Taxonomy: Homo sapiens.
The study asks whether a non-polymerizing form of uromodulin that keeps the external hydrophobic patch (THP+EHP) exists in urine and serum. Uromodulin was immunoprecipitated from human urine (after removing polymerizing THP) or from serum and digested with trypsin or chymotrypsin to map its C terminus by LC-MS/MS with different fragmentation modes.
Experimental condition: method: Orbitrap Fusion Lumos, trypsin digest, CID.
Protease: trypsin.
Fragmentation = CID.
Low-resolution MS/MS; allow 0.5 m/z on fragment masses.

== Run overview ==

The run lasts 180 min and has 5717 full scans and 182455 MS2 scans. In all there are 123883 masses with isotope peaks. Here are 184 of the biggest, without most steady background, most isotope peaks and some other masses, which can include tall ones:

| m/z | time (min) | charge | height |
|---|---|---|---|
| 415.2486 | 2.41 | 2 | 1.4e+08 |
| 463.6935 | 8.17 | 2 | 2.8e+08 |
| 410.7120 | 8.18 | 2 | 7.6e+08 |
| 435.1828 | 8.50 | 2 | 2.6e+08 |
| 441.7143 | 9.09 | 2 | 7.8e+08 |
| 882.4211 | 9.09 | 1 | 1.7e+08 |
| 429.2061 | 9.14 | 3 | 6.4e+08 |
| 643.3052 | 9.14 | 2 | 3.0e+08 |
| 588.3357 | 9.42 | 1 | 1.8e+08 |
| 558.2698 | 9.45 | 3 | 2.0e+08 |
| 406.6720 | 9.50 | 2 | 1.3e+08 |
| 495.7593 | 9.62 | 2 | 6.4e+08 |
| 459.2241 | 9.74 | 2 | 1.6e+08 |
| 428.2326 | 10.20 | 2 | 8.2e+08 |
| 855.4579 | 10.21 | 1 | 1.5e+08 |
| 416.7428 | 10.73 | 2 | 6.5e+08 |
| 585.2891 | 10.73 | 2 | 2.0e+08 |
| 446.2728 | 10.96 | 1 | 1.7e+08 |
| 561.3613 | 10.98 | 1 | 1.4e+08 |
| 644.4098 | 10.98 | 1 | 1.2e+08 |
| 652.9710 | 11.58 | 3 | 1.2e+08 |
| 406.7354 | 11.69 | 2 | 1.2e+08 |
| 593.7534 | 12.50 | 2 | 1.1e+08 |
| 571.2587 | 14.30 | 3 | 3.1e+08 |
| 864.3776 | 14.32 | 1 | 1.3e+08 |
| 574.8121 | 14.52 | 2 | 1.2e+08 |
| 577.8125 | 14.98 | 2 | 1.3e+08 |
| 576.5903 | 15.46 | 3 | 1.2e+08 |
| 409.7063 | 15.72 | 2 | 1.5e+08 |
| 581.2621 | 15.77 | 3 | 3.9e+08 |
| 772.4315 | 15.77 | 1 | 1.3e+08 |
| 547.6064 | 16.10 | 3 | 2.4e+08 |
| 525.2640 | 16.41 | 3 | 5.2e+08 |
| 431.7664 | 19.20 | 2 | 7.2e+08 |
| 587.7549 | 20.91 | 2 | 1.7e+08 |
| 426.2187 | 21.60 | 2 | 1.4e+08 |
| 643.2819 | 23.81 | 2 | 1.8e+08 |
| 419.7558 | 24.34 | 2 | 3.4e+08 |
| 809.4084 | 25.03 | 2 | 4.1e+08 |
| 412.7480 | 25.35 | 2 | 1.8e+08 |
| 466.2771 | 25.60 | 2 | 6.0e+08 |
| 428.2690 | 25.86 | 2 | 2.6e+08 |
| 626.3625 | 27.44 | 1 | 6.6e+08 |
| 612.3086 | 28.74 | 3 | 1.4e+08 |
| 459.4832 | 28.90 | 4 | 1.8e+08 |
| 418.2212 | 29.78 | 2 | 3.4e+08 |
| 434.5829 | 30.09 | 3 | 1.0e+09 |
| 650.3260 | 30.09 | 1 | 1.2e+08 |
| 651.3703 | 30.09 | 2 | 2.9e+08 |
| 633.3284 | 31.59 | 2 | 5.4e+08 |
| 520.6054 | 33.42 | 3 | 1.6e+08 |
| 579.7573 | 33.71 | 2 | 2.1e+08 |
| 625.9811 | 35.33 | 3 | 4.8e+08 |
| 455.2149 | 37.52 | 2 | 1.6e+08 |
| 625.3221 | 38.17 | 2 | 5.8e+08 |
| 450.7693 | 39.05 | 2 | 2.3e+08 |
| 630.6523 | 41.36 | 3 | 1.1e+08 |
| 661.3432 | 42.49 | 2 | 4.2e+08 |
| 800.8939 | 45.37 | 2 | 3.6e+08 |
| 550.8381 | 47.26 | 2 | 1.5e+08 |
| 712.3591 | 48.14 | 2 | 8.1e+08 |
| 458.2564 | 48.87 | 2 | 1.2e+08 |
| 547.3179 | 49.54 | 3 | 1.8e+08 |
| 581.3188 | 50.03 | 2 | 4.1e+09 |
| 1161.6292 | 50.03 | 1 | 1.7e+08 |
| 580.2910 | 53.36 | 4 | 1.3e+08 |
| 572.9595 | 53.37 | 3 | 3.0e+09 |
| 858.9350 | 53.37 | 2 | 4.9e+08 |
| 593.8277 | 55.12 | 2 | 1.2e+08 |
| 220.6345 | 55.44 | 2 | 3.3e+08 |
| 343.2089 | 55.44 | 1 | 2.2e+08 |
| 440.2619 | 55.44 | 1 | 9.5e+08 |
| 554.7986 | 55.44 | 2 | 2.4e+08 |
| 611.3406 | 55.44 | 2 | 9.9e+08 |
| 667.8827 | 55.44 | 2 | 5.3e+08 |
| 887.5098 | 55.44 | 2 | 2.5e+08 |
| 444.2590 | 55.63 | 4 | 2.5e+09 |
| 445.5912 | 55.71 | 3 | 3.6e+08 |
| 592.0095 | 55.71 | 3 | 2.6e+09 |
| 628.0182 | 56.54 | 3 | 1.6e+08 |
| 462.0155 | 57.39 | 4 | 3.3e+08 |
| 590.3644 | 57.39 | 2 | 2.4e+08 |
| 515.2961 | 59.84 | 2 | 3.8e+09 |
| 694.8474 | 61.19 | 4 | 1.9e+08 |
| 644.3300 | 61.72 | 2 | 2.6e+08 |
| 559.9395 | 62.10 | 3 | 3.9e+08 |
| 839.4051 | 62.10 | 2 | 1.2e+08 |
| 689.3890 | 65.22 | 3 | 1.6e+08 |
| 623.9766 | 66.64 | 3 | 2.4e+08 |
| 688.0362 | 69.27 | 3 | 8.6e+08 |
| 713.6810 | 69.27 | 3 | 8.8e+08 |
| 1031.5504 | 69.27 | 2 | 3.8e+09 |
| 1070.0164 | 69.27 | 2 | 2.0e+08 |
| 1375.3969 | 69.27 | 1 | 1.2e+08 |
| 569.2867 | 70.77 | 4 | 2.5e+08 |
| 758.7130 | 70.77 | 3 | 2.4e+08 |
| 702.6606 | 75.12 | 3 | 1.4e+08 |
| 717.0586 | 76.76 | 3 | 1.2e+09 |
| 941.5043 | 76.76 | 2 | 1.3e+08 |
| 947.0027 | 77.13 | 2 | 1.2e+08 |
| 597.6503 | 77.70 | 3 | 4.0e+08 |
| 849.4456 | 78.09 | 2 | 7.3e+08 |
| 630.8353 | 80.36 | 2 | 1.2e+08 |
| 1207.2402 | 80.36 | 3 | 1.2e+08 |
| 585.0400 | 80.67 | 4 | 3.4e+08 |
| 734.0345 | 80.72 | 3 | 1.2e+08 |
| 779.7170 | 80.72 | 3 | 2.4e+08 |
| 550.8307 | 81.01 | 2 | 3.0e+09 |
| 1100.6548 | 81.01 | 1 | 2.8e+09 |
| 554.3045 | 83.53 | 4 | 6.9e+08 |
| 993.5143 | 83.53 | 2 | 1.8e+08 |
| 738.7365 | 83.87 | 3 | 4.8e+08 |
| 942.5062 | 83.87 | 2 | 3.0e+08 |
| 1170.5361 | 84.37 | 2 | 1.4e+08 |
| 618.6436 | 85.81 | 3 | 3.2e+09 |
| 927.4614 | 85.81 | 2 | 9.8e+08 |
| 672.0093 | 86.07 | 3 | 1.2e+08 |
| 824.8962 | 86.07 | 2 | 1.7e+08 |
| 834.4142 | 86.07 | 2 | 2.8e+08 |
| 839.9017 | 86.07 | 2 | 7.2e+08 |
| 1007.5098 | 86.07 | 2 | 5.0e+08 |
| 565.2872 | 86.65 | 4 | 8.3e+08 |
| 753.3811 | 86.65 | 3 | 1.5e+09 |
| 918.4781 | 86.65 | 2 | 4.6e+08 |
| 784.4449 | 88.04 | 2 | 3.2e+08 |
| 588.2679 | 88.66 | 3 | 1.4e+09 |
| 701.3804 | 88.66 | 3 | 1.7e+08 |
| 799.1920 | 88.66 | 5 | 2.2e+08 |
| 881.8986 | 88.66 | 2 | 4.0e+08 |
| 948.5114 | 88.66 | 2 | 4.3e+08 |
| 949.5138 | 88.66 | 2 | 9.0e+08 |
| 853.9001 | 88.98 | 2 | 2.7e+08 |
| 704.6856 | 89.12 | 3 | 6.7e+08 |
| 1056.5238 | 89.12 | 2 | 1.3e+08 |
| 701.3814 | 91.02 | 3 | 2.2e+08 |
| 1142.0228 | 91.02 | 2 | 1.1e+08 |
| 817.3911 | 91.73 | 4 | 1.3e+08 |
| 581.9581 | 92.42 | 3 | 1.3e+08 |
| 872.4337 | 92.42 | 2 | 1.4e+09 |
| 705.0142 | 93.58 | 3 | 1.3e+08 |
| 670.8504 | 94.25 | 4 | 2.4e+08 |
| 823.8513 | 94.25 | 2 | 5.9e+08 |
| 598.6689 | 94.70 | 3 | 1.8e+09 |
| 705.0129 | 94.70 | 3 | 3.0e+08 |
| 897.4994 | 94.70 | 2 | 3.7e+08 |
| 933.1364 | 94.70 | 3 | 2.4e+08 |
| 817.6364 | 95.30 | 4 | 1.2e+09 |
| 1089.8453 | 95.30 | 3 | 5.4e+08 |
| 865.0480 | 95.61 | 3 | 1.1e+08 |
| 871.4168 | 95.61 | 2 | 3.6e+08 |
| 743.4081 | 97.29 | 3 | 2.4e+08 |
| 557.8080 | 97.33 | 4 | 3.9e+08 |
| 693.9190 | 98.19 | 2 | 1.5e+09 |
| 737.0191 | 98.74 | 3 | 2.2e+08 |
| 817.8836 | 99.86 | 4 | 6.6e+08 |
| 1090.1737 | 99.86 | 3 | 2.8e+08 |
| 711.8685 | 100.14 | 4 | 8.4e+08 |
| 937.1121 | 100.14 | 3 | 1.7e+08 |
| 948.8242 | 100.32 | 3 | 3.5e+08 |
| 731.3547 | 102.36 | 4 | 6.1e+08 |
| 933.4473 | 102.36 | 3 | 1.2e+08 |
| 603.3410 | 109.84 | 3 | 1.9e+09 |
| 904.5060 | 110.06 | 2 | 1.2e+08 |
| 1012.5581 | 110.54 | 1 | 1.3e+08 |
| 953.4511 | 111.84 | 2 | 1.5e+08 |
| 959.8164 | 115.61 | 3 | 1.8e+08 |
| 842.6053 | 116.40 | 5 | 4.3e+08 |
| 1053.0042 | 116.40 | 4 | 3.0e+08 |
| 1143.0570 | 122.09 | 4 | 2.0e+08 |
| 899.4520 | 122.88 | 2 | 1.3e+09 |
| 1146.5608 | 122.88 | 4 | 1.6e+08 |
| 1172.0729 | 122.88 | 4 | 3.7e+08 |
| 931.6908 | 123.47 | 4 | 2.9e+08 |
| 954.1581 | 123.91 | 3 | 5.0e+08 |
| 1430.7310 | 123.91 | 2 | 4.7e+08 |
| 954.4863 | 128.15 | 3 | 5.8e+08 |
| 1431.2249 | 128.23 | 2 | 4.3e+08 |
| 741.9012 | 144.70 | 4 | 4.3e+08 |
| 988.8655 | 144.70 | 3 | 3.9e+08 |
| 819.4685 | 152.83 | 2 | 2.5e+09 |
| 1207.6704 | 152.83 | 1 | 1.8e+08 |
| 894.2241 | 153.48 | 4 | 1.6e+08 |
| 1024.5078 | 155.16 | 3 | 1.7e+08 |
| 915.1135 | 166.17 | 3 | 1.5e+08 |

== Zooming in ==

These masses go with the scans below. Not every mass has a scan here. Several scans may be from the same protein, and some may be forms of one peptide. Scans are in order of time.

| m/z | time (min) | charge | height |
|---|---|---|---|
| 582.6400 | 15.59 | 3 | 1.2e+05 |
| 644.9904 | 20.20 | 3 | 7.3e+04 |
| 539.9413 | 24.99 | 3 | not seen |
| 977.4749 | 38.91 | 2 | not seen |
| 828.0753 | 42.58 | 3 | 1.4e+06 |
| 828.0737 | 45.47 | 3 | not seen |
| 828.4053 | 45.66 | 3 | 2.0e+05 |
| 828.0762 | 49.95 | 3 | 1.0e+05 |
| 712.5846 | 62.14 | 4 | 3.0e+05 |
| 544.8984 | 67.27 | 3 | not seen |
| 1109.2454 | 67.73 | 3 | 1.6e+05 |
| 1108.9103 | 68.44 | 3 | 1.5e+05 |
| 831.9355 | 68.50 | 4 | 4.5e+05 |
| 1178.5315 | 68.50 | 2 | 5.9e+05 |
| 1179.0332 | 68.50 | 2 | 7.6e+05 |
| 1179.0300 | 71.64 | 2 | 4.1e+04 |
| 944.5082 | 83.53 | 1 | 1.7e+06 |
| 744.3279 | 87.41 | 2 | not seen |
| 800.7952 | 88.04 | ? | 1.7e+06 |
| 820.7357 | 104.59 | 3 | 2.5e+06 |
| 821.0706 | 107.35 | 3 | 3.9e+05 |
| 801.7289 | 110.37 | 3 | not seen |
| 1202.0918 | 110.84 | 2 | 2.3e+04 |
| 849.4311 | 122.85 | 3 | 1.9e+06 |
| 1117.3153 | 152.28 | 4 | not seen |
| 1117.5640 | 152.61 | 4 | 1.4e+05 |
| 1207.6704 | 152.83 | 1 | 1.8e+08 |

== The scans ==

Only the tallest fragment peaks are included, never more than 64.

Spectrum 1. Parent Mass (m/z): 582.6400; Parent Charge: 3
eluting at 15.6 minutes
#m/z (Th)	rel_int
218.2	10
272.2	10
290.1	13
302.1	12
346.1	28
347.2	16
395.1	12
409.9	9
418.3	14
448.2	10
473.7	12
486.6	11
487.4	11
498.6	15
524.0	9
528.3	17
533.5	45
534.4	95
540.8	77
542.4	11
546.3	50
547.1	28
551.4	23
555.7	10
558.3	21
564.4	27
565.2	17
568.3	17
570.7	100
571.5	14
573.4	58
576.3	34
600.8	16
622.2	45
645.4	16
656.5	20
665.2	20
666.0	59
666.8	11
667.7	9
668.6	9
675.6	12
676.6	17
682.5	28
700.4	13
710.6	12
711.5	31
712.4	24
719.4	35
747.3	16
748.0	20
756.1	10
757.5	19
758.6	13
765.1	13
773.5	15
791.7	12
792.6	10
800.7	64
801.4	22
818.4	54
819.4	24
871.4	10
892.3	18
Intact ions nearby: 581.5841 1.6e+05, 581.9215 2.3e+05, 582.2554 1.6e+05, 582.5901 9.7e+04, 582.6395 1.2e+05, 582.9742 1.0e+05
Peptide: KQVGSGVTTDQVQAEAK (99%)
Source protein: Immunoglobulin heavy constant mu (IGHM, P01871) (or a close relative)
Fragment matches:
- y2, 218.2
- y4, 418.3
- y5-H2O, 528.3
- y5, 546.3
- b11++, 551.4
- b12++, 600.8
- y6, 645.4
- b13++, 665.2
- b14++, 700.4
- b8, 757.5
- b15++, 765.1
- y7, 773.5
- b16++, 800.7

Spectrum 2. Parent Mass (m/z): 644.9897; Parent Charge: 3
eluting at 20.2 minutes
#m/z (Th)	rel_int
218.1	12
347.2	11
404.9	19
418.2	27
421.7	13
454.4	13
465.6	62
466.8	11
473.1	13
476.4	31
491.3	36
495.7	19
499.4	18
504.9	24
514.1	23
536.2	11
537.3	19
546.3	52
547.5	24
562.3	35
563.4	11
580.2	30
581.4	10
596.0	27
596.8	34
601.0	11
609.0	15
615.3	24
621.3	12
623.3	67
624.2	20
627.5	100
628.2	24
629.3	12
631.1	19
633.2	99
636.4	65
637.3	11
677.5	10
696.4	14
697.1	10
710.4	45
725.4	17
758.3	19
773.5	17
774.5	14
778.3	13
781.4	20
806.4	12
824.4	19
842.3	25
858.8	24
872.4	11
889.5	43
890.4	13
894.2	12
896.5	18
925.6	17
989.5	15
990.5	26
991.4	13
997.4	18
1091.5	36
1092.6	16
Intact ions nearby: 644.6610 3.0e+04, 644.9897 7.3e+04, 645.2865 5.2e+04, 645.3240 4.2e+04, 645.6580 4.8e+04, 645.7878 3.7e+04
Against scan 1, this peptide measures about 187.05 Da heavier. The peaks in common include that scan's y2 and y4. Moved by the same mass, divided by the ion's charge: that scan's b13++ to 758.3 (b15++ here).
Peptide: EGKQVGSGVTTDQVQ(deam)AEAK (70%); alternatively EGKQVGSGVTTDQ(deam)VQAEAK (25%)
The site of the modification is ambiguous.
Source protein: Immunoglobulin heavy constant mu (IGHM, P01871) (or a close relative)
Fragment matches, assuming the first:
- y2, 218.1
- y3, 347.2
- y4, 418.2
- b9++, 421.7
- y9++, 495.7
- y10++, 546.3
- y11++, 596.0
- y14++, 696.4
- b8-H2O, 725.4
- b15++, 758.3
- b9-H2O, 824.4
- y8-NH3, 872.4
- y8, 889.5
- y8 M+1, 890.4
- y9, 990.5
- y9 M+1, 991.4
- y10, 1091.5
- y10 M+1, 1092.6

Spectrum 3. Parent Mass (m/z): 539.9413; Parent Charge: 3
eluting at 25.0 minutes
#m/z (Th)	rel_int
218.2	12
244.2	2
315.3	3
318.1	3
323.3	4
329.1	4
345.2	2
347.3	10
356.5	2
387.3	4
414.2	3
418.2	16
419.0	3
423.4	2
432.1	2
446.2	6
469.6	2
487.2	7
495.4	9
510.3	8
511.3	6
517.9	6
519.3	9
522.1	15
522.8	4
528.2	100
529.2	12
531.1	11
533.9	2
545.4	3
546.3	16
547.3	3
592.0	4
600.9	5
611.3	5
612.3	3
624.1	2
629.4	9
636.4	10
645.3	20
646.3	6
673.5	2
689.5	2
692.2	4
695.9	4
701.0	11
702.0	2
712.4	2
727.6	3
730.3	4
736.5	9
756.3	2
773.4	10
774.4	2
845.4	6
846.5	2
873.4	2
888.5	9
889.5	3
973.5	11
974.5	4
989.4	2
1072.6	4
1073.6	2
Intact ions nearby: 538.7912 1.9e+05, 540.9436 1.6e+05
Compared with scan 1, this peptide measures about 128.10 Da lighter. Shared peaks include that scan's y2, y4, y5, y6 and y7. Shifted by that mass, divided by the ion's charge: that scan's b8 to 629.4 (b7 here), b13++ to 600.9 (b12++ here), b14++ to 636.4 (b13++ here), b15++ to 701.0 (b14++ here).
Peptide: QVGSGVTTDQVQAEAK (99%)
Source protein: Immunoglobulin heavy constant mu (IGHM, P01871) (or a close relative)
Fragment matches:
- y2, 218.2
- y3-H2O, 329.1
- y3, 347.3
- y7++, 387.3
- b9-H2O++, 414.2
- y4, 418.2
- b9++, 423.4
- y9++, 495.4
- b6-H2O, 510.3
- b6 or b11-H2O++, 528.2
- y5, 546.3
- y5 M+1, 547.3
- b12++, 600.9
- b7-H2O, 611.3
- y12++, 624.1
- b7, 629.4
- b13++, 636.4
- y6, 645.3
- y6 M+1, 646.3
- y14++, 695.9
- b14++, 701.0
- b8-H2O, 712.4
- b8, 730.3
- b15++ or y15-H2O++, 736.5
- y7, 773.4
- y7 M+1, 774.4
- b9, 845.4
- b9 M+1, 846.5
- y8, 888.5
- y8 M+1, 889.5
- b10, 973.5
- b10 M+1, 974.5
- y9, 989.4
- b11, 1072.6
- b11 M+1, 1073.6

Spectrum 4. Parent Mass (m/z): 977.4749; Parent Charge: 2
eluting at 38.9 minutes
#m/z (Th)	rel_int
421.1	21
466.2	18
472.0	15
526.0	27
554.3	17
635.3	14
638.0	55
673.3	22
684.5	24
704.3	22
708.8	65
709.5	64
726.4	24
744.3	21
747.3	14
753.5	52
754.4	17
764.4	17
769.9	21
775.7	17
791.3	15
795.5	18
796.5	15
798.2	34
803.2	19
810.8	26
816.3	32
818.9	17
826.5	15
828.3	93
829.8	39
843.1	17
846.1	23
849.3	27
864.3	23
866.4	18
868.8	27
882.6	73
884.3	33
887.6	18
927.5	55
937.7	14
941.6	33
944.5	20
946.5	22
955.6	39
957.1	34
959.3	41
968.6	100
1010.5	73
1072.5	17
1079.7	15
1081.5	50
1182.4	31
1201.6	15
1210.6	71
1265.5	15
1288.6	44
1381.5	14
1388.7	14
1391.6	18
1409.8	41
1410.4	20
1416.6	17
Peptide: TTDQVQAEAKESGPTTYK (99%)
Source protein: Immunoglobulin heavy constant mu (IGHM, P01871) (or a close relative)
Fragment matches:
- b6, 673.3
- b7-H2O, 726.4
- b7, 744.3
- y7, 753.5
- y7 M+1, 754.4
- y15++, 818.9
- y8, 882.6
- b9, 944.5
- p-H2O++, 968.6
- y9, 1010.5
- b10, 1072.5
- y10, 1081.5
- b11, 1201.6
- y11, 1210.6
- b12, 1288.6
- y13, 1409.8

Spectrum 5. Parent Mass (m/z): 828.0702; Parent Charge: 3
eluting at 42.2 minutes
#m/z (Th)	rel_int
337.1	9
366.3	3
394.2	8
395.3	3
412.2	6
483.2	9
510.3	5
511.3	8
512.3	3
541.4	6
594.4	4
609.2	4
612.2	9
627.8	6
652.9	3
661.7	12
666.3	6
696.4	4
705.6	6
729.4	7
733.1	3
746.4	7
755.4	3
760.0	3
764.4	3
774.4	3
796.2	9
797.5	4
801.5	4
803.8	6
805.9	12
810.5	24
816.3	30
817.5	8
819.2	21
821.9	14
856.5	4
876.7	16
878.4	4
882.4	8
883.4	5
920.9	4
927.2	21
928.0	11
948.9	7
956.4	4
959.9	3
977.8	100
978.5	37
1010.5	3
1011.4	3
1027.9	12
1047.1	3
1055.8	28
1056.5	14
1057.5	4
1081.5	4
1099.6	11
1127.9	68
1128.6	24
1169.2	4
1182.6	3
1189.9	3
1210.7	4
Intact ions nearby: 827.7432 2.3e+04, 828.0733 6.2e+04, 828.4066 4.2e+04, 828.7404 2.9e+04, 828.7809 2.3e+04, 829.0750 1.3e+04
Peptide: QVGSGVTTDQVQ(deam)AEAKESGPTTYK (45%); alternatively QVGSGVTTDQ(deam)VQAEAKESGPTTYK (45%)
The site of the modification is ambiguous.
Source protein: Immunoglobulin heavy constant mu (IGHM, P01871) (or a close relative)
Fragment matches, assuming the first:
- y3-NH3, 394.2
- b5-NH3, 412.2
- b6-H2O, 510.3
- b6-NH3, 511.3
- y5, 609.2
- b7-NH3, 612.2
- y6, 666.3
- y14++, 755.4
- y15-H2O++, 810.5
- y15++, 819.2
- y16++, 876.7
- y8, 882.4
- y8 M+1, 883.4
- y17++, 927.2
- b10-NH3, 956.4
- y18++, 977.8
- y9, 1010.5
- y20++, 1055.8
- y10, 1081.5
- y21++, 1099.6
- y22++, 1127.9
- y11, 1210.7

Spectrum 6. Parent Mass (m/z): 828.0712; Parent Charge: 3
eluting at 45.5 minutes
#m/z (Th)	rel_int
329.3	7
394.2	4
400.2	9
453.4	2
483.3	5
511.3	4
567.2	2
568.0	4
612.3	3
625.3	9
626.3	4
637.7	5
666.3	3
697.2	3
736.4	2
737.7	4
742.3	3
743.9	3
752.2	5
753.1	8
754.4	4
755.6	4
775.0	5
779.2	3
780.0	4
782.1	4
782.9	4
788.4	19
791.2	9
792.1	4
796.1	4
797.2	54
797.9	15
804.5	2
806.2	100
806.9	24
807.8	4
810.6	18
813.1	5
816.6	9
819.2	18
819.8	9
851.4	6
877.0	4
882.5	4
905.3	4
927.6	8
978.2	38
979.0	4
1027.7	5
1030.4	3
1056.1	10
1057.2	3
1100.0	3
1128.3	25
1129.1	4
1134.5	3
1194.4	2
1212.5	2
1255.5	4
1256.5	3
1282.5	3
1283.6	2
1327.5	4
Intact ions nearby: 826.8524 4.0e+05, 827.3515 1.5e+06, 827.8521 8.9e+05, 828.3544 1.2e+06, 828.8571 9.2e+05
Peptide: QVGSGVTTDQVQ(deam)AEAKESGPTTYK (50%); alternatively QVGSGVTTDQ(deam)VQAEAKESGPTTYK (30%)
The site of the modification is ambiguous.
Source protein: Immunoglobulin heavy constant mu (IGHM, P01871) (or a close relative), if the peptide is right
Fragment matches, assuming the first:
- y3-NH3, 394.2
- b6-NH3, 511.3
- b7-NH3, 612.3
- y6, 666.3
- y14++, 755.6
- y15-H2O++, 810.6
- y15++, 819.2
- y16++, 877.0
- y8, 882.5
- y17++, 927.6
- y18++, 978.2
- y20++, 1056.1
- y22++, 1128.3

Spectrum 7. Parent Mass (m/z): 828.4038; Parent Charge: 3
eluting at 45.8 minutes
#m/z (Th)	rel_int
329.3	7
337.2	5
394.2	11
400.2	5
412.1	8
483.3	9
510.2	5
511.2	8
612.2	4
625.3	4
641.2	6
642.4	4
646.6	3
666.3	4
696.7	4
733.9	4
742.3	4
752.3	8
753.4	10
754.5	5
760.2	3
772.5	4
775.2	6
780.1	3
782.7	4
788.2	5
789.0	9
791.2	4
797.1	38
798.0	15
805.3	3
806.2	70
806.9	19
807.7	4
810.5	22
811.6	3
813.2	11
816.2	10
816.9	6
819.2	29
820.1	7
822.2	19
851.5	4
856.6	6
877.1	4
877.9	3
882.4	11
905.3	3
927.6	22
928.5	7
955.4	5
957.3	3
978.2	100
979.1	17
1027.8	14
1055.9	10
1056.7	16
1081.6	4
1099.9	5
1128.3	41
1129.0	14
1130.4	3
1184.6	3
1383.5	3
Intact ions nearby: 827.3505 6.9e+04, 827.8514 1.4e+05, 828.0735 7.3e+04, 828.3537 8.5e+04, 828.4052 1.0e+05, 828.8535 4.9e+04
Peptide: QVGSGVTTDQVQ(deam)AEAKESGPTTYK at M+1 (85%)
Source protein: Immunoglobulin heavy constant mu (IGHM, P01871) (or a close relative)
Fragment matches:
- y3-NH3, 394.2
- b5-NH3, 412.1
- b6-H2O, 510.2
- b6-NH3, 511.2
- y12++, 641.2
- y6, 666.3
- y22+++, 752.3
- y7, 753.4
- y7 M+1, 754.5
- y15-H2O++, 810.5
- y15++, 819.2
- p-H2O+++, 822.2
- y16++, 877.1
- y8, 882.4
- y17++, 927.6
- b10-H2O, 955.4
- y18++, 978.2
- y19++ or b21-H2O++, 1027.8
- y20++, 1055.9
- y10, 1081.6
- y22++, 1128.3
- b12-NH3, 1184.6

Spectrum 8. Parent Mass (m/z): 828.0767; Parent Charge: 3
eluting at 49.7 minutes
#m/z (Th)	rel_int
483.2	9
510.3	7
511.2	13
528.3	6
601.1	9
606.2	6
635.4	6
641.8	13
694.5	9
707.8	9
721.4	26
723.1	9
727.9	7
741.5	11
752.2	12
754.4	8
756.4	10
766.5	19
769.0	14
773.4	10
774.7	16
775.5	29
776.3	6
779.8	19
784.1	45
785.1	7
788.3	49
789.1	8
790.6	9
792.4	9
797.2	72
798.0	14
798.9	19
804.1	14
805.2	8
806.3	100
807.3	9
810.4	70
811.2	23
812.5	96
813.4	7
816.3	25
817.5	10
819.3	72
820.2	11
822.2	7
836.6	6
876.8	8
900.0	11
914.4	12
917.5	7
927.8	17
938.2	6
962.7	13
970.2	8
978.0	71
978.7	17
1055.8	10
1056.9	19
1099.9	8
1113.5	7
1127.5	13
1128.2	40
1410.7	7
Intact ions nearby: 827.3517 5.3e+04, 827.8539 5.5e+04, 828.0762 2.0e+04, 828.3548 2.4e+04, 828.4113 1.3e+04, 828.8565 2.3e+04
Peptide: QVGSGVTTDQVQ(deam)AEAKESGPTTYK (25%); alternatively QVGSGVTTDQ(deam)VQAEAKESGPTTYK (25%)
The site of the modification is ambiguous.
Source protein: Immunoglobulin heavy constant mu (IGHM, P01871) (or a close relative), if the peptide is right
Fragment matches, assuming the first:
- b6-H2O, 510.3
- b6-NH3, 511.2
- b6, 528.3
- y12++, 641.8
- y15-H2O++, 810.4
- y15++, 819.3
- p-H2O+++, 822.2
- y16++, 876.8
- b18-H2O++, 900.0
- y17++, 927.8
- y18++, 978.0
- y21++, 1099.9
- y22++, 1128.2
- y13, 1410.7

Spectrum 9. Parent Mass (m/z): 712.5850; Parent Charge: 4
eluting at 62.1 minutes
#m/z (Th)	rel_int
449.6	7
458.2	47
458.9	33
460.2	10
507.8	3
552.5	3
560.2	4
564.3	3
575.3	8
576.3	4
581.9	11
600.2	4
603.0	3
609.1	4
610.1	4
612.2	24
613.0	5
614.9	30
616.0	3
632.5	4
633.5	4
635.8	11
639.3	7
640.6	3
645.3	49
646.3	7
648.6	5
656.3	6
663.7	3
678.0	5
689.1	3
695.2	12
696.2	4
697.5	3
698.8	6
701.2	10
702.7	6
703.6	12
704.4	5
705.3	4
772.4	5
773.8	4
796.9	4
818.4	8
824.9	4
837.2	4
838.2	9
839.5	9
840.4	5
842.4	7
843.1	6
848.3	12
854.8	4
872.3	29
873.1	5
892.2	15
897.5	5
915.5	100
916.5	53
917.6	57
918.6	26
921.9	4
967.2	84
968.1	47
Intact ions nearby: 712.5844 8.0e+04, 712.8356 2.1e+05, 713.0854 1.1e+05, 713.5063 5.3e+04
Peptide: VDHRGLTFQQN(deam)ASSMC(cam)VPDQDTAIR (35%); alternatively VDHRGLTFQ(deam)QNASSMC(cam)VPDQDTAIR (20%); alternatively VDHRGLTFQQ(deam)NASSMC(cam)VPDQDTAIR (15%)
The site of the modification is ambiguous.
Source protein: Immunoglobulin heavy constant mu (IGHM, P01871) (or a close relative), if the peptide is right
Fragment matches, assuming the first:
- y8++, 458.2
- y4, 460.2
- y5, 575.3
- y5 M+1, 576.3
- b16+++, 612.2
- b17+++, 645.3
- y6, 703.6
- y6 M+1, 704.4
- y7, 818.4
- y8, 915.5
- y8 M+1, 916.5
- b16++, 917.6
- b17++, 967.2

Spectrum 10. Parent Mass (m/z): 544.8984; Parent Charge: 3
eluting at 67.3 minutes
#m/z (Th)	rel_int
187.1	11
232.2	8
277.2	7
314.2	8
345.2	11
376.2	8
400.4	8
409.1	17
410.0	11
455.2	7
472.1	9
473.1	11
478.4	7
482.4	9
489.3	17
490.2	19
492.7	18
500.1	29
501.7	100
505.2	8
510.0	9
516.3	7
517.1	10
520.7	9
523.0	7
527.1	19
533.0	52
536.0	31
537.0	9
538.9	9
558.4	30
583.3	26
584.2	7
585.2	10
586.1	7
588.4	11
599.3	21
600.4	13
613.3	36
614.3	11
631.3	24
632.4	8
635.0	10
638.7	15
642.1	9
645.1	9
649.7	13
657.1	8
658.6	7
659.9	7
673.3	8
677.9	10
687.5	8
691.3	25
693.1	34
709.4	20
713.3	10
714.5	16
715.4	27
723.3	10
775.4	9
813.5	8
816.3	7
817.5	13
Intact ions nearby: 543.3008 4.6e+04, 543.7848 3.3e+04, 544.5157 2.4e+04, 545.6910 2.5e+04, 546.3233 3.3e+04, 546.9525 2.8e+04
Peptide: ESDWLGQSM(ox)FTC(cam)R (90%)
Source protein: Immunoglobulin heavy constant mu (IGHM, P01871)
Fragment matches:
- b3-H2O, 314.2
- y6++ or b7++, 409.1
- y7++, 473.1
- b4-H2O, 500.1
- y8++, 501.7
- y9++, 558.4
- y4, 583.3
- y4 M+1, 584.2
- b10++, 599.3
- b5-H2O, 613.3
- b5-H2O M+1, 614.3
- b5, 631.3
- b5 M+1, 632.4
- b11++, 649.7
- y5-NH3, 713.3
- b7, 816.3
- y6, 817.5

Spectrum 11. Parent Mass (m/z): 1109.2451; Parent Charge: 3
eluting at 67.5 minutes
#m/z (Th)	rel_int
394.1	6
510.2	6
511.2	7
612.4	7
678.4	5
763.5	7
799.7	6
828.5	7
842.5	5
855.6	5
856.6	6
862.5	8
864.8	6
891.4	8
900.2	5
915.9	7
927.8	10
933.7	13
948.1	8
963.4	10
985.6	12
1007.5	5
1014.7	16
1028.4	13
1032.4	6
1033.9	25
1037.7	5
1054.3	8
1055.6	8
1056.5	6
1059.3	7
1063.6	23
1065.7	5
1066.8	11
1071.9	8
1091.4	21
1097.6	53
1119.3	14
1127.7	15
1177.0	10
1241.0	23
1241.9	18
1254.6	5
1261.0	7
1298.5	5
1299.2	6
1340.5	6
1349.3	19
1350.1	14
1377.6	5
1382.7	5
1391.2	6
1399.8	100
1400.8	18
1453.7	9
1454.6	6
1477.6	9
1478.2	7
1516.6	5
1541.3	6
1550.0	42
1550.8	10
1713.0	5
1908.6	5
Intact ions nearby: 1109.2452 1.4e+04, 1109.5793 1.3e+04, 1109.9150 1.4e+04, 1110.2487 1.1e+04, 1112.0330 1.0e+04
Peptide: no peptide assigned

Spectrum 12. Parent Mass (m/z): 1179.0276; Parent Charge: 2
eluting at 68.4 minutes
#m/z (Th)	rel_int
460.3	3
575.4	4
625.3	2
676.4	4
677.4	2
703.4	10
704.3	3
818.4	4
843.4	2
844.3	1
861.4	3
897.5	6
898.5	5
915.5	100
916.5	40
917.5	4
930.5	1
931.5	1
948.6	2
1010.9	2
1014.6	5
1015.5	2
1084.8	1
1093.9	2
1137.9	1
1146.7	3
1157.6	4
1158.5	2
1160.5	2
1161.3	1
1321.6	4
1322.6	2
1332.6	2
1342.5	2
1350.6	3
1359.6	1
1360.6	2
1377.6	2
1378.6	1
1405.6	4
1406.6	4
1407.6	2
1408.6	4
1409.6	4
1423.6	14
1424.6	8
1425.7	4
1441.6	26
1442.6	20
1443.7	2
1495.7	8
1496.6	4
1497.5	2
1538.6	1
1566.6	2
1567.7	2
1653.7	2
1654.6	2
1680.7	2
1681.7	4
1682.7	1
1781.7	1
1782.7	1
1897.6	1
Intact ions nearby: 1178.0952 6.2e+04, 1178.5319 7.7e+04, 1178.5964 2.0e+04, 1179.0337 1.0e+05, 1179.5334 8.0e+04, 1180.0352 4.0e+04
Peptide: GLTFQ(deam)QNASSM(ox)C(cam)VPDQDTAIR at M+1 (80%)
Source protein: Immunoglobulin heavy constant mu (IGHM, P01871) (or a close relative), if the peptide is right
Fragment matches:
- y4, 460.3
- y5, 575.4
- b6, 676.4
- b6 M+1, 677.4
- y6, 703.4
- y6 M+1, 704.3
- y7, 818.4
- b8-H2O, 843.4
- b8, 861.4
- y8-H2O, 897.5
- y8, 915.5
- y8 M+1, 916.5
- b9-H2O, 930.5
- b9, 948.6
- y9, 1014.6
- y9 M+1, 1015.5
- y10-NH3, 1157.6
- y10-NH3 M+1, 1158.5
- y11, 1321.6
- y11 M+1, 1322.6
- b12, 1342.5
- y12, 1408.6
- y12 M+1, 1409.6
- b13-H2O, 1423.6
- b13, 1441.6
- b13 M+1, 1442.6
- y13, 1495.7
- y13 M+1, 1496.6
- b15, 1653.7
- b15 M+1, 1654.6
- b16, 1781.7
- b16 M+1, 1782.7

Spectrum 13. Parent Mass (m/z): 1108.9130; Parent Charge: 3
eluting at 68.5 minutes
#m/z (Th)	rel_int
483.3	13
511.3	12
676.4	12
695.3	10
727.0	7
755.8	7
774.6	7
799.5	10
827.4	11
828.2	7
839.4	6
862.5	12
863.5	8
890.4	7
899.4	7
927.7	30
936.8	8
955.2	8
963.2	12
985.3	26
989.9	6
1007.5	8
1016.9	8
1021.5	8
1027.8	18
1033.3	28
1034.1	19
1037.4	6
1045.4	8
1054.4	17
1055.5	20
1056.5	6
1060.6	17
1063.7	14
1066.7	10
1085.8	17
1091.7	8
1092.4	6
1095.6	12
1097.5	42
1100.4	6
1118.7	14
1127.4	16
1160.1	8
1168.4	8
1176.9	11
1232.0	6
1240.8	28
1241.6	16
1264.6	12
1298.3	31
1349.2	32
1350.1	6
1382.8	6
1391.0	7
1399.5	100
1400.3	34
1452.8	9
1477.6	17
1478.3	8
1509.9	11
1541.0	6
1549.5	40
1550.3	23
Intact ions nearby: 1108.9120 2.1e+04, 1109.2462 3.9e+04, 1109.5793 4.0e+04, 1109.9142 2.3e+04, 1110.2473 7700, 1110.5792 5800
Compared with scan 3, the neutral mass is about 1706.92 Da heavier. Shifted by that mass, divided by the ion's charge: scan 3's y7++ to 1240.8 (y23++ here), y12++ to 1477.6 (y28++ here), y14++ to 1549.5 (y30++ here).
Peptide: QVGSGVTTDQVQAEAKESGPTTYKVTSTLTIK (99%)
Source protein: Immunoglobulin heavy constant mu (IGHM, P01871) (or a close relative)
Fragment matches:
- b6-NH3, 511.3
- y13++, 727.0
- b9-H2O, 827.4
- b9-H2O M+1, 828.2
- y8, 862.5
- y17++, 927.7
- b19++, 936.8
- y18++, 963.2
- y28+++ or b20++, 985.3
- y19++, 1027.8
- y30+++, 1033.3
- b11-NH3, 1055.5
- b11-NH3 M+1, 1056.5
- y21++, 1127.4
- y22++, 1176.9
- y23++, 1240.8
- y24++, 1298.3
- b14-H2O, 1382.8
- y26++, 1399.5
- y13, 1452.8
- y28++, 1477.6
- y14, 1509.9
- y30++, 1549.5

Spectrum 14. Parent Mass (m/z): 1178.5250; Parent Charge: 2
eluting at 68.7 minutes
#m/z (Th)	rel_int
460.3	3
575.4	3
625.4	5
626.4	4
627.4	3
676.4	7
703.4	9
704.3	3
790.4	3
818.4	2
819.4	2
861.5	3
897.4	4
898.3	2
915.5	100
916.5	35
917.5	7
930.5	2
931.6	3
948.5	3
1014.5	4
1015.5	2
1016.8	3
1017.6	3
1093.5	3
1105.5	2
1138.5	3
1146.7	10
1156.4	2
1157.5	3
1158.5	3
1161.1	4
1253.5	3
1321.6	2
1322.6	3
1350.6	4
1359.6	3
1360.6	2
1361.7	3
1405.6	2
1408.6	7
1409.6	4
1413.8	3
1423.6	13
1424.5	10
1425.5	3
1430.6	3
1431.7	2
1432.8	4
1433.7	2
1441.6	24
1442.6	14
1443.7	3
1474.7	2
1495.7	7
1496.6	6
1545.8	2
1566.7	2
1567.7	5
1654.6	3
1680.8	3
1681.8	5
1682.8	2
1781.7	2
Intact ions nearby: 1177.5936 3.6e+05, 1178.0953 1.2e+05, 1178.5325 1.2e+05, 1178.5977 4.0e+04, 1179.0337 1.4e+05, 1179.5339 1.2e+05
Peptide: GLTFQ(deam)QNASSM(ox)C(cam)VPDQDTAIR (45%); alternatively GLTFQQ(deam)NASSM(ox)C(cam)VPDQDTAIR (35%); alternatively GLTFQQN(deam)ASSM(ox)C(cam)VPDQDTAIR (15%)
The site of the modification is ambiguous.
Source protein: Immunoglobulin heavy constant mu (IGHM, P01871) (or a close relative)
Fragment matches, assuming the first:
- y4, 460.3
- y5, 575.4
- b6, 676.4
- y6, 703.4
- y6 M+1, 704.3
- b7, 790.4
- y7, 818.4
- b8, 861.5
- y8-H2O, 897.4
- y8-H2O M+1, 898.3
- y8, 915.5
- y8 M+1, 916.5
- b9-H2O, 930.5
- b9-NH3, 931.6
- b9, 948.5
- y9, 1014.5
- y9 M+1, 1015.5
- b10-H2O, 1017.6
- y19++, 1093.5
- y10-NH3, 1157.5
- y11, 1321.6
- y12, 1408.6
- y12 M+1, 1409.6
- b13-H2O, 1423.6
- b13-H2O M+1, 1424.5
- b13, 1441.6
- b13 M+1, 1442.6
- y13, 1495.7
- y13 M+1, 1496.6
- y14, 1566.7
- y15, 1680.8
- b16, 1781.7

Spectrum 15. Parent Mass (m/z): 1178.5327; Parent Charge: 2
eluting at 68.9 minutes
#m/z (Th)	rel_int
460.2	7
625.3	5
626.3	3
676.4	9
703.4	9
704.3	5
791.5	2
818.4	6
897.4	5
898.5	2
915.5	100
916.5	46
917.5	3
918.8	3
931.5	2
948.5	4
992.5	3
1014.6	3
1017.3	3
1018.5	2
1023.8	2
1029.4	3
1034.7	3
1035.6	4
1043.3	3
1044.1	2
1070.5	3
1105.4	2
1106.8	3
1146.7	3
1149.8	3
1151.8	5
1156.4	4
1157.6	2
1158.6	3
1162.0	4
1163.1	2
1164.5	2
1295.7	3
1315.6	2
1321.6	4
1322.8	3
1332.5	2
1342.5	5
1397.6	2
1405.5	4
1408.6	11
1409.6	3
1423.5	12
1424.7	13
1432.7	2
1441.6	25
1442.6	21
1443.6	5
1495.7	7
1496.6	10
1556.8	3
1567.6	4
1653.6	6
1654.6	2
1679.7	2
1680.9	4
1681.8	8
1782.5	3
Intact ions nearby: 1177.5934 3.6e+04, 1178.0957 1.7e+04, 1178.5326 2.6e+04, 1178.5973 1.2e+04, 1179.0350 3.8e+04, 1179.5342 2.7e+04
Peptide: GLTFQQ(deam)NASSM(ox)C(cam)VPDQDTAIR (35%); alternatively GLTFQ(deam)QNASSM(ox)C(cam)VPDQDTAIR (30%); alternatively GLTFQQN(deam)ASSM(ox)C(cam)VPDQDTAIR (25%)
The site of the modification is ambiguous.
Source protein: Immunoglobulin heavy constant mu (IGHM, P01871) (or a close relative)
Fragment matches, assuming the first:
- y4, 460.2
- b6, 676.4
- y6, 703.4
- y6 M+1, 704.3
- y7, 818.4
- y8-H2O, 897.4
- y8, 915.5
- y8 M+1, 916.5
- b9-NH3, 931.5
- b9, 948.5
- y9, 1014.6
- b11-H2O, 1164.5
- y11, 1321.6
- y11 M+1, 1322.8
- b12, 1342.5
- y12, 1408.6
- y12 M+1, 1409.6
- b13-H2O, 1423.5
- b13-NH3, 1424.7
- b13, 1441.6
- b13 M+1, 1442.6
- y13, 1495.7
- b15, 1653.6
- b15 M+1, 1654.6
- y15, 1680.9

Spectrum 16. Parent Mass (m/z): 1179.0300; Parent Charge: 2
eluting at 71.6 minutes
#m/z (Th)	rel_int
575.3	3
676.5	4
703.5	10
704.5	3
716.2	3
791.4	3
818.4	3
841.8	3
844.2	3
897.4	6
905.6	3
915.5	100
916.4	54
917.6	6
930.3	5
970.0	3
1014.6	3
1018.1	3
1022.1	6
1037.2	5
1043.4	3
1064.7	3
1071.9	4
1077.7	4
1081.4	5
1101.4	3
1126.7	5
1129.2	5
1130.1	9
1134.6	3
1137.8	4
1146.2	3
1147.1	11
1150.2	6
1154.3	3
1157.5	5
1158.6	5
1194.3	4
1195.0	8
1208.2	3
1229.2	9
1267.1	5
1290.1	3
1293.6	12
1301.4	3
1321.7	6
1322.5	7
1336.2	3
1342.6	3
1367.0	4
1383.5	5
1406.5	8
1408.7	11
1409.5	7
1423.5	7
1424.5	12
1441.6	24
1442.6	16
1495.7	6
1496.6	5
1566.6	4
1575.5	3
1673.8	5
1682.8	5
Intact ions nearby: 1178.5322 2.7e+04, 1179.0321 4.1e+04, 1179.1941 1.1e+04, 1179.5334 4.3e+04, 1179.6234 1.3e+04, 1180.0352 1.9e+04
Peptide: GLTFQQN(deam)ASSM(ox)C(cam)VPDQDTAIR at M+1 (40%); alternatively GLTFQ(deam)QNASSM(ox)C(cam)VPDQDTAIR at M+1 (30%); alternatively GLTFQ(deam)QN(deam)ASSM(ox)C(cam)VPDQDTAIR (10%); alternatively GLTFQQ(deam)N(deam)ASSM(ox)C(cam)VPDQDTAIR (5%)
Source protein: Immunoglobulin heavy constant mu (IGHM, P01871) (or a close relative)
Fragment matches, assuming the first:
- y5, 575.3
- y6, 703.5
- y6 M+1, 704.5
- y7, 818.4
- y8, 915.5
- y8 M+1, 916.4
- y9, 1014.6
- y20++, 1150.2
- y11, 1321.7
- b12, 1342.6
- y12, 1408.7
- y12 M+1, 1409.5
- b13-NH3, 1424.5
- b13, 1441.6
- b13 M+1, 1442.6
- y13, 1495.7
- y13 M+1, 1496.6
- y14, 1566.6

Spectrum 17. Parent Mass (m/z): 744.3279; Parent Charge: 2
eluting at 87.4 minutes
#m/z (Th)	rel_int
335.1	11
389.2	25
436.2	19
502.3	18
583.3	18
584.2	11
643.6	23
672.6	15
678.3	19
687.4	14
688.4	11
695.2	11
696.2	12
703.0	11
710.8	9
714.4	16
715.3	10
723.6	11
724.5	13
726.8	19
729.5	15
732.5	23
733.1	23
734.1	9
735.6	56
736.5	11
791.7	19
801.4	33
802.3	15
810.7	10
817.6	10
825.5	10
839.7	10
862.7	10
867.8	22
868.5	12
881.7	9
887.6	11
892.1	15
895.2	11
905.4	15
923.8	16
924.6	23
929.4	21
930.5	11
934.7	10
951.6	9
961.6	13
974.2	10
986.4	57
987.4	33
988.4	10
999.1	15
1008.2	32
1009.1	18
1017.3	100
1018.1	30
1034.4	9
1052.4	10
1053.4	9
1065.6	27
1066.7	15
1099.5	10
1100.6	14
Peptide: SDWLGQSMFTC(cam)R (99%)
Source protein: Immunoglobulin heavy constant mu (IGHM, P01871)
Fragment matches:
- y2, 335.1
- b3, 389.2
- y3, 436.2
- b4, 502.3
- y4, 583.3
- y10++, 643.6
- b6, 687.4
- y5, 714.4
- p-H2O++, 735.6
- y6, 801.4
- y6 M+1, 802.3
- b8, 905.4
- y7, 929.4
- y7 M+1, 930.5
- y8, 986.4
- y8 M+1, 987.4
- b9, 1052.4
- y9, 1099.5

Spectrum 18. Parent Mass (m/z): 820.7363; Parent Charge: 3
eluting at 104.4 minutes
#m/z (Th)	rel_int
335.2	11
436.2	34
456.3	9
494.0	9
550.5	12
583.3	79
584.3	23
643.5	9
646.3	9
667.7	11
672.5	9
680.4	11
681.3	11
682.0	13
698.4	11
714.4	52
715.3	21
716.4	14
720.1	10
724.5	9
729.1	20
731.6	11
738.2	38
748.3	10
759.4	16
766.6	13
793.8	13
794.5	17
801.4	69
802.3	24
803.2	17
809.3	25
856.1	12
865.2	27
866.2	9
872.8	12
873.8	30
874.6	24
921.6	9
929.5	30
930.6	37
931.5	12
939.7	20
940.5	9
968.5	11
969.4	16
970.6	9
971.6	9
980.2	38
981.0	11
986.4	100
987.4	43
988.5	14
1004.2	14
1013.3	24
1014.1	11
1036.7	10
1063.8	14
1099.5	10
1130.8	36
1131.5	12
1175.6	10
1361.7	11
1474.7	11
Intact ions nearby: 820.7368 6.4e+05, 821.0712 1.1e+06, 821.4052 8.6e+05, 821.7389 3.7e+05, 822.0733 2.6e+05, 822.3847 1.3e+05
Compared with scan 17, this peptide measures about 972.55 Da heavier. Recurring here: scan 17's y3, y4, y5, y6, y7, y8, y9 and y10++. Moved by the same mass: scan 17's b3 to 1361.7 (b12 here), b4 to 1474.7 (b13 here).
Peptide: VTSTLTIKESDWLGQSMFTC(cam)R (99%)
Source protein: Immunoglobulin heavy constant mu (IGHM, P01871)
Fragment matches:
- y2, 335.2
- y3, 436.2
- y9++, 550.5
- y4, 583.3
- y4 M+1, 584.3
- y10++, 643.5
- b12-H2O++, 672.5
- b12++, 681.3
- b7-H2O, 698.4
- y5, 714.4
- y5 M+1, 715.3
- b13-H2O++, 729.1
- b13++, 738.2
- b14++, 766.6
- y6, 801.4
- y6 M+1, 802.3
- b16-H2O++, 865.2
- y7, 929.5
- b17-H2O++, 930.6
- b17++, 939.7
- y8-H2O, 968.5
- y8-NH3, 969.4
- y8-NH3 M+1, 970.6
- y16++, 980.2
- y8, 986.4
- y8 M+1, 987.4
- b18-H2O++, 1004.2
- b18++, 1013.3
- y17++, 1036.7
- b19++, 1063.8
- y9, 1099.5
- y19++, 1130.8
- b11, 1175.6
- b12, 1361.7
- b13, 1474.7

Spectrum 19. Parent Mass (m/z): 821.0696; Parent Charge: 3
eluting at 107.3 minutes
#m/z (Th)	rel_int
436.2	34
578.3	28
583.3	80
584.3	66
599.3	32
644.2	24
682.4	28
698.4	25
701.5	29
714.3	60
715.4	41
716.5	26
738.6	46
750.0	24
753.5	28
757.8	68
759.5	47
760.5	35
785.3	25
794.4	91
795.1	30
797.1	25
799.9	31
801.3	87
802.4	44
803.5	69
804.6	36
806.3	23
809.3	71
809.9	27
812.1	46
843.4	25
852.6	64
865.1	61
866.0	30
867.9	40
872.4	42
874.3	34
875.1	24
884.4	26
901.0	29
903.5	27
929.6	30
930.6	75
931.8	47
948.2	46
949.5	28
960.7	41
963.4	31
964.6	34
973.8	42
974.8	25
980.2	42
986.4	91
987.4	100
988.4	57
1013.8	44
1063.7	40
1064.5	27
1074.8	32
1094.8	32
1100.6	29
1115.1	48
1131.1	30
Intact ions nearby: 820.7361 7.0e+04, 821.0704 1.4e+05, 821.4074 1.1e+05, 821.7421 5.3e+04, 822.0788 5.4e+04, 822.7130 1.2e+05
Peptide: VTSTLTIKESDWLGESMFTC(cam)R (85%)
Source protein: Immunoglobulin mu heavy chain (P0DOX6)
Fragment matches:
- y3, 436.2
- y4, 583.3
- y10++, 644.2
- b7-H2O, 698.4
- y11++, 701.5
- y5, 714.3
- y6, 801.3
- y6 M+1, 802.4
- y13++, 809.3
- b16++, 874.3
- y8, 987.4
- y8 M+1, 988.4
- b18++, 1013.8
- y9, 1100.6
- y19++, 1131.1

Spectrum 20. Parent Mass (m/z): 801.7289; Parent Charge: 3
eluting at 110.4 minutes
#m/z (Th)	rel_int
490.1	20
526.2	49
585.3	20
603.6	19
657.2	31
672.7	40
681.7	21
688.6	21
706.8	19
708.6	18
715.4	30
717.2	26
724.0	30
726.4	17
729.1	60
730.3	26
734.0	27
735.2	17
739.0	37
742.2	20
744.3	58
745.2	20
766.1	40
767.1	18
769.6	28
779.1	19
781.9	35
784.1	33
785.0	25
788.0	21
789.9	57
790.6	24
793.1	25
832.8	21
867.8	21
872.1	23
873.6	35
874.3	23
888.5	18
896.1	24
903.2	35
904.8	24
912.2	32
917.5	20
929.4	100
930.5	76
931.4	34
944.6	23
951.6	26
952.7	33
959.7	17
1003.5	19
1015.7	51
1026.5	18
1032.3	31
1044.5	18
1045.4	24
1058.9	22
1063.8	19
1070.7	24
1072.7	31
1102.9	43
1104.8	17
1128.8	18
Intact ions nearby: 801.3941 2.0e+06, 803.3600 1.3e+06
Compared with scan 18, the neutral mass is about 57.02 Da lighter. Shared peaks include scan 18's b12++ and b19++. Moved by the same mass, divided by the ion's charge: that scan's y4 to 526.2, y5 to 657.2, y6 to 744.3, y8 to 929.4, y16++ to 951.6.
Peptide: VTSTLTIKESDWLGQSMFTCR (99%)
Source protein: Immunoglobulin heavy constant mu (IGHM, P01871)
Fragment matches:
- y4, 526.2
- b6-H2O, 585.3
- y5, 657.2
- b12++, 681.7
- y6, 744.3
- y6 M+1, 745.2
- y8, 929.4
- y8 M+1, 930.5
- y16++, 951.6
- b19++, 1063.8

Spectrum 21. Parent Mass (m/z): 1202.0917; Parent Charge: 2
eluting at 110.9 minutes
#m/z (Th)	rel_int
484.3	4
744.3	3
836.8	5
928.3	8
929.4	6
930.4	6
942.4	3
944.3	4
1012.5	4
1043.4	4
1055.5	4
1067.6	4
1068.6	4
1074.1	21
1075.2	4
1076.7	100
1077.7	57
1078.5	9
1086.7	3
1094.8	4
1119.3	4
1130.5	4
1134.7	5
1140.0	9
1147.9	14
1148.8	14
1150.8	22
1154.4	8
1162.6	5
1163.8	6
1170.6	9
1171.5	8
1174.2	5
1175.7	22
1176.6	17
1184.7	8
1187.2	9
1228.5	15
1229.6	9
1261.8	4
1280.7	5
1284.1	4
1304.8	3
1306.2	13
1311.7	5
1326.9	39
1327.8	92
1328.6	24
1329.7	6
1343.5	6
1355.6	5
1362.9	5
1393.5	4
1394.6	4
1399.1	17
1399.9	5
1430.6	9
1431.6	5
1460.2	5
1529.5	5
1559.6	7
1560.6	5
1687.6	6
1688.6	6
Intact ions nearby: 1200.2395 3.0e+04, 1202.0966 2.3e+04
Peptide: VTSTLTIKESDWLGQSMFTCR (90%)
Source protein: Immunoglobulin heavy constant mu (IGHM, P01871)
Fragment matches:
- b5-H2O, 484.3
- y6, 744.3
- b10-NH3, 1043.4
- b11, 1175.7
- b11 M+1, 1176.6
- y10, 1228.5
- y10 M+1, 1229.6
- y12, 1430.6
- y12 M+1, 1431.6
- y13, 1559.6
- y13 M+1, 1560.6

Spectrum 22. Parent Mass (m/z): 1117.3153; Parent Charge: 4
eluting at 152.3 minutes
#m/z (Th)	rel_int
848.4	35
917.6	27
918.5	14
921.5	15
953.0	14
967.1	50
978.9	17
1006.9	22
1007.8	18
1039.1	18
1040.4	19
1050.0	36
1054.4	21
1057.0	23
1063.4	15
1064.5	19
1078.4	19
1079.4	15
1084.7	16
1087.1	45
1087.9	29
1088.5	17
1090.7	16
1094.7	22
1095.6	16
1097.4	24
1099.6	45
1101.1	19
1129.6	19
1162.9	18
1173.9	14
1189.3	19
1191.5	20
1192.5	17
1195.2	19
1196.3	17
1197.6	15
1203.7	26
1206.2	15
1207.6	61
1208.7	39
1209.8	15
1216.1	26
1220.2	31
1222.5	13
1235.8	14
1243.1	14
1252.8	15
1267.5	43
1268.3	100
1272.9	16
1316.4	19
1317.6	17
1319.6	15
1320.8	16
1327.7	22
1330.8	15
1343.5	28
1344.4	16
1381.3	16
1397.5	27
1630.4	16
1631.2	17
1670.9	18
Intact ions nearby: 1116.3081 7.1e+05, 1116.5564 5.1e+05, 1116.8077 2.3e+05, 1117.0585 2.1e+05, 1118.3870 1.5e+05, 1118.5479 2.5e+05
Peptide: VDHRGLTFQQN(deam)ASSMC(cam)VPDQDTAIRVFAIPPSFASIFLTK (30%); alternatively VDHRGLTFQQ(deam)NASSMC(cam)VPDQDTAIRVFAIPPSFASIFLTK (20%); alternatively VDHRGLTFQ(deam)QNASSMC(cam)VPDQDTAIRVFAIPPSFASIFLTK (15%); alternatively VDHRGLTFQQNASSMC(cam)VPDQ(deam)DTAIRVFAIPPSFASIFLTK (5%)
The site of the modification is ambiguous.
Source protein: Immunoglobulin heavy constant mu (IGHM, P01871) (or a close relative), if the peptide is right
Fragment matches, assuming the first:
- b16++, 917.6
- b17++, 967.1
- b28+++, 1050.0
- b9, 1054.4
- y11, 1207.6
- y11 M+1, 1208.7
- y23++, 1267.5
- y12, 1320.8
- y25++, 1397.5
- b29++, 1630.4

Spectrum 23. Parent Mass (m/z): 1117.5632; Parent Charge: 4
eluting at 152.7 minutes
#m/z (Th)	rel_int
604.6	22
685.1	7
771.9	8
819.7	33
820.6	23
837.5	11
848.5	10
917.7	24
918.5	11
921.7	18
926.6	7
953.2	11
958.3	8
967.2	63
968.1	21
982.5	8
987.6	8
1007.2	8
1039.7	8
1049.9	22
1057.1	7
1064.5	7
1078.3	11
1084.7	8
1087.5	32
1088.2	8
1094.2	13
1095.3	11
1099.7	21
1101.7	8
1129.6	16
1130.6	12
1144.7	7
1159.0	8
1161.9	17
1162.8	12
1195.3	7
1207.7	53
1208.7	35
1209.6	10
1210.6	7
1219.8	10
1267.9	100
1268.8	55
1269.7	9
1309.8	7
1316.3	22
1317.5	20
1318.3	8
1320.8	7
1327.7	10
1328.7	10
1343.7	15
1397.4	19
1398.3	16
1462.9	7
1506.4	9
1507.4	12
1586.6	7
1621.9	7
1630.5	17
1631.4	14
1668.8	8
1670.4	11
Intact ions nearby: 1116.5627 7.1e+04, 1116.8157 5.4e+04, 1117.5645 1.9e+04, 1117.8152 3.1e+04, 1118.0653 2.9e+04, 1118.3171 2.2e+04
Peptide: VDHRGLTFQQN(deam)ASSMC(cam)VPDQDTAIRVFAIPPSFASIFLTK at M+1 (70%); alternatively VDHRGLTFQQN(deam)ASSMC(cam)VPDQ(deam)DTAIRVFAIPPSFASIFLTK (5%)
The extra dalton could be deamidation or an isotope peak.
Source protein: Immunoglobulin heavy constant mu (IGHM, P01871) (or a close relative), if the peptide is right
Fragment matches, assuming the first:
- y11++, 604.6
- b12++, 685.1
- b14++, 771.9
- y15++, 819.7
- b15++, 837.5
- b16++, 917.7
- b17++, 967.2
- b28+++, 1049.9
- b29+++, 1087.5
- y21++, 1161.9
- y11, 1207.7
- y11 M+1, 1208.7
- y23++, 1267.9
- y12, 1320.8
- y25++, 1397.4
- y26++, 1462.9
- y27++, 1506.4
- b29++, 1630.5

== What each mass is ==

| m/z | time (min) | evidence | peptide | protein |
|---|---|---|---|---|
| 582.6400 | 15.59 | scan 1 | KQVGSGVTTDQVQAEAK | IGHM (or a close relative) |
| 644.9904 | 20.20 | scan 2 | EGKQVGSGVTTDQVQ(deam)AEAK (site uncertain) | IGHM (or a close relative) |
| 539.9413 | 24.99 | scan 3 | QVGSGVTTDQVQAEAK | IGHM (or a close relative) |
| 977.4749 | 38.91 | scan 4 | TTDQVQAEAKESGPTTYK | IGHM (or a close relative) |
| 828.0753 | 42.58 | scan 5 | QVGSGVTTDQVQ(deam)AEAKESGPTTYK (site uncertain) | IGHM (or a close relative) |
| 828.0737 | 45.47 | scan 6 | QVGSGVTTDQVQ(deam)AEAKESGPTTYK (only a guess) | IGHM (or a close relative), if the peptide is right |
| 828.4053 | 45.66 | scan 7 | QVGSGVTTDQVQ(deam)AEAKESGPTTYK at M+1 | IGHM (or a close relative) |
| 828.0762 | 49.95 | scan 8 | QVGSGVTTDQVQ(deam)AEAKESGPTTYK (only a guess) | IGHM (or a close relative), if the peptide is right |
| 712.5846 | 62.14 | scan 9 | VDHRGLTFQQN(deam)ASSMC(cam)VPDQDTAIR (only a guess) | IGHM (or a close relative), if the peptide is right |
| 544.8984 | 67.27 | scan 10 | ESDWLGQSM(ox)FTC(cam)R | IGHM |
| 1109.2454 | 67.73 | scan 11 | unassigned | - |
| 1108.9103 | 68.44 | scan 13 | QVGSGVTTDQVQAEAKESGPTTYKVTSTLTIK | IGHM (or a close relative) |
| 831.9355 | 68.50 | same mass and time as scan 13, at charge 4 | QVGSGVTTDQVQAEAKESGPTTYKVTSTLTIK | IGHM (or a close relative) |
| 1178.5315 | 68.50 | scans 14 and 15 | GLTFQ(deam)QNASSM(ox)C(cam)VPDQDTAIR (site uncertain) | IGHM (or a close relative) |
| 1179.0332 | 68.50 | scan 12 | GLTFQ(deam)QNASSM(ox)C(cam)VPDQDTAIR at M+1 (uncertain) | IGHM (or a close relative), if the peptide is right |
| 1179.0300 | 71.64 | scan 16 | GLTFQQN(deam)ASSM(ox)C(cam)VPDQDTAIR at M+1 (modification uncertain) | IGHM (or a close relative) |
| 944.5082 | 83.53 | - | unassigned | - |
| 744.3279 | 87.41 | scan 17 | SDWLGQSMFTC(cam)R | IGHM |
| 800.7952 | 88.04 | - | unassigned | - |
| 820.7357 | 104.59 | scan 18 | VTSTLTIKESDWLGQSMFTC(cam)R | IGHM |
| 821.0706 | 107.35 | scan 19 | VTSTLTIKESDWLGESMFTC(cam)R | Immunoglobulin mu heavy chain (P0DOX6) |
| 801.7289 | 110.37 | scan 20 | VTSTLTIKESDWLGQSMFTCR | IGHM |
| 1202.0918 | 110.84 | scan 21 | VTSTLTIKESDWLGQSMFTCR | IGHM |
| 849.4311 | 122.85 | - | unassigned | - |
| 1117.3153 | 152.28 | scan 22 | VDHRGLTFQQN(deam)ASSMC(cam)VPDQDTAIRVFAIPPSFASIFLTK (only a guess) | IGHM (or a close relative), if the peptide is right |
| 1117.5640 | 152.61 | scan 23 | VDHRGLTFQQN(deam)ASSMC(cam)VPDQDTAIRVFAIPPSFASIFLTK at M+1 (uncertain) | IGHM (or a close relative), if the peptide is right |
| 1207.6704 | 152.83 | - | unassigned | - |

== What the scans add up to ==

- Scans 1, 2, 3, 4, 5, 7, 10, 13, 14, 15, 16, 17, 18, 20 and 21: 10 peptides of Immunoglobulin heavy constant mu (IGHM, P01871). These scans cover residues 151-198 and 203-223 of its 474 residues. 7 of the peptides could also come from a close relative. Scans 6, 8, 9, 12, 22 and 23 may belong here too.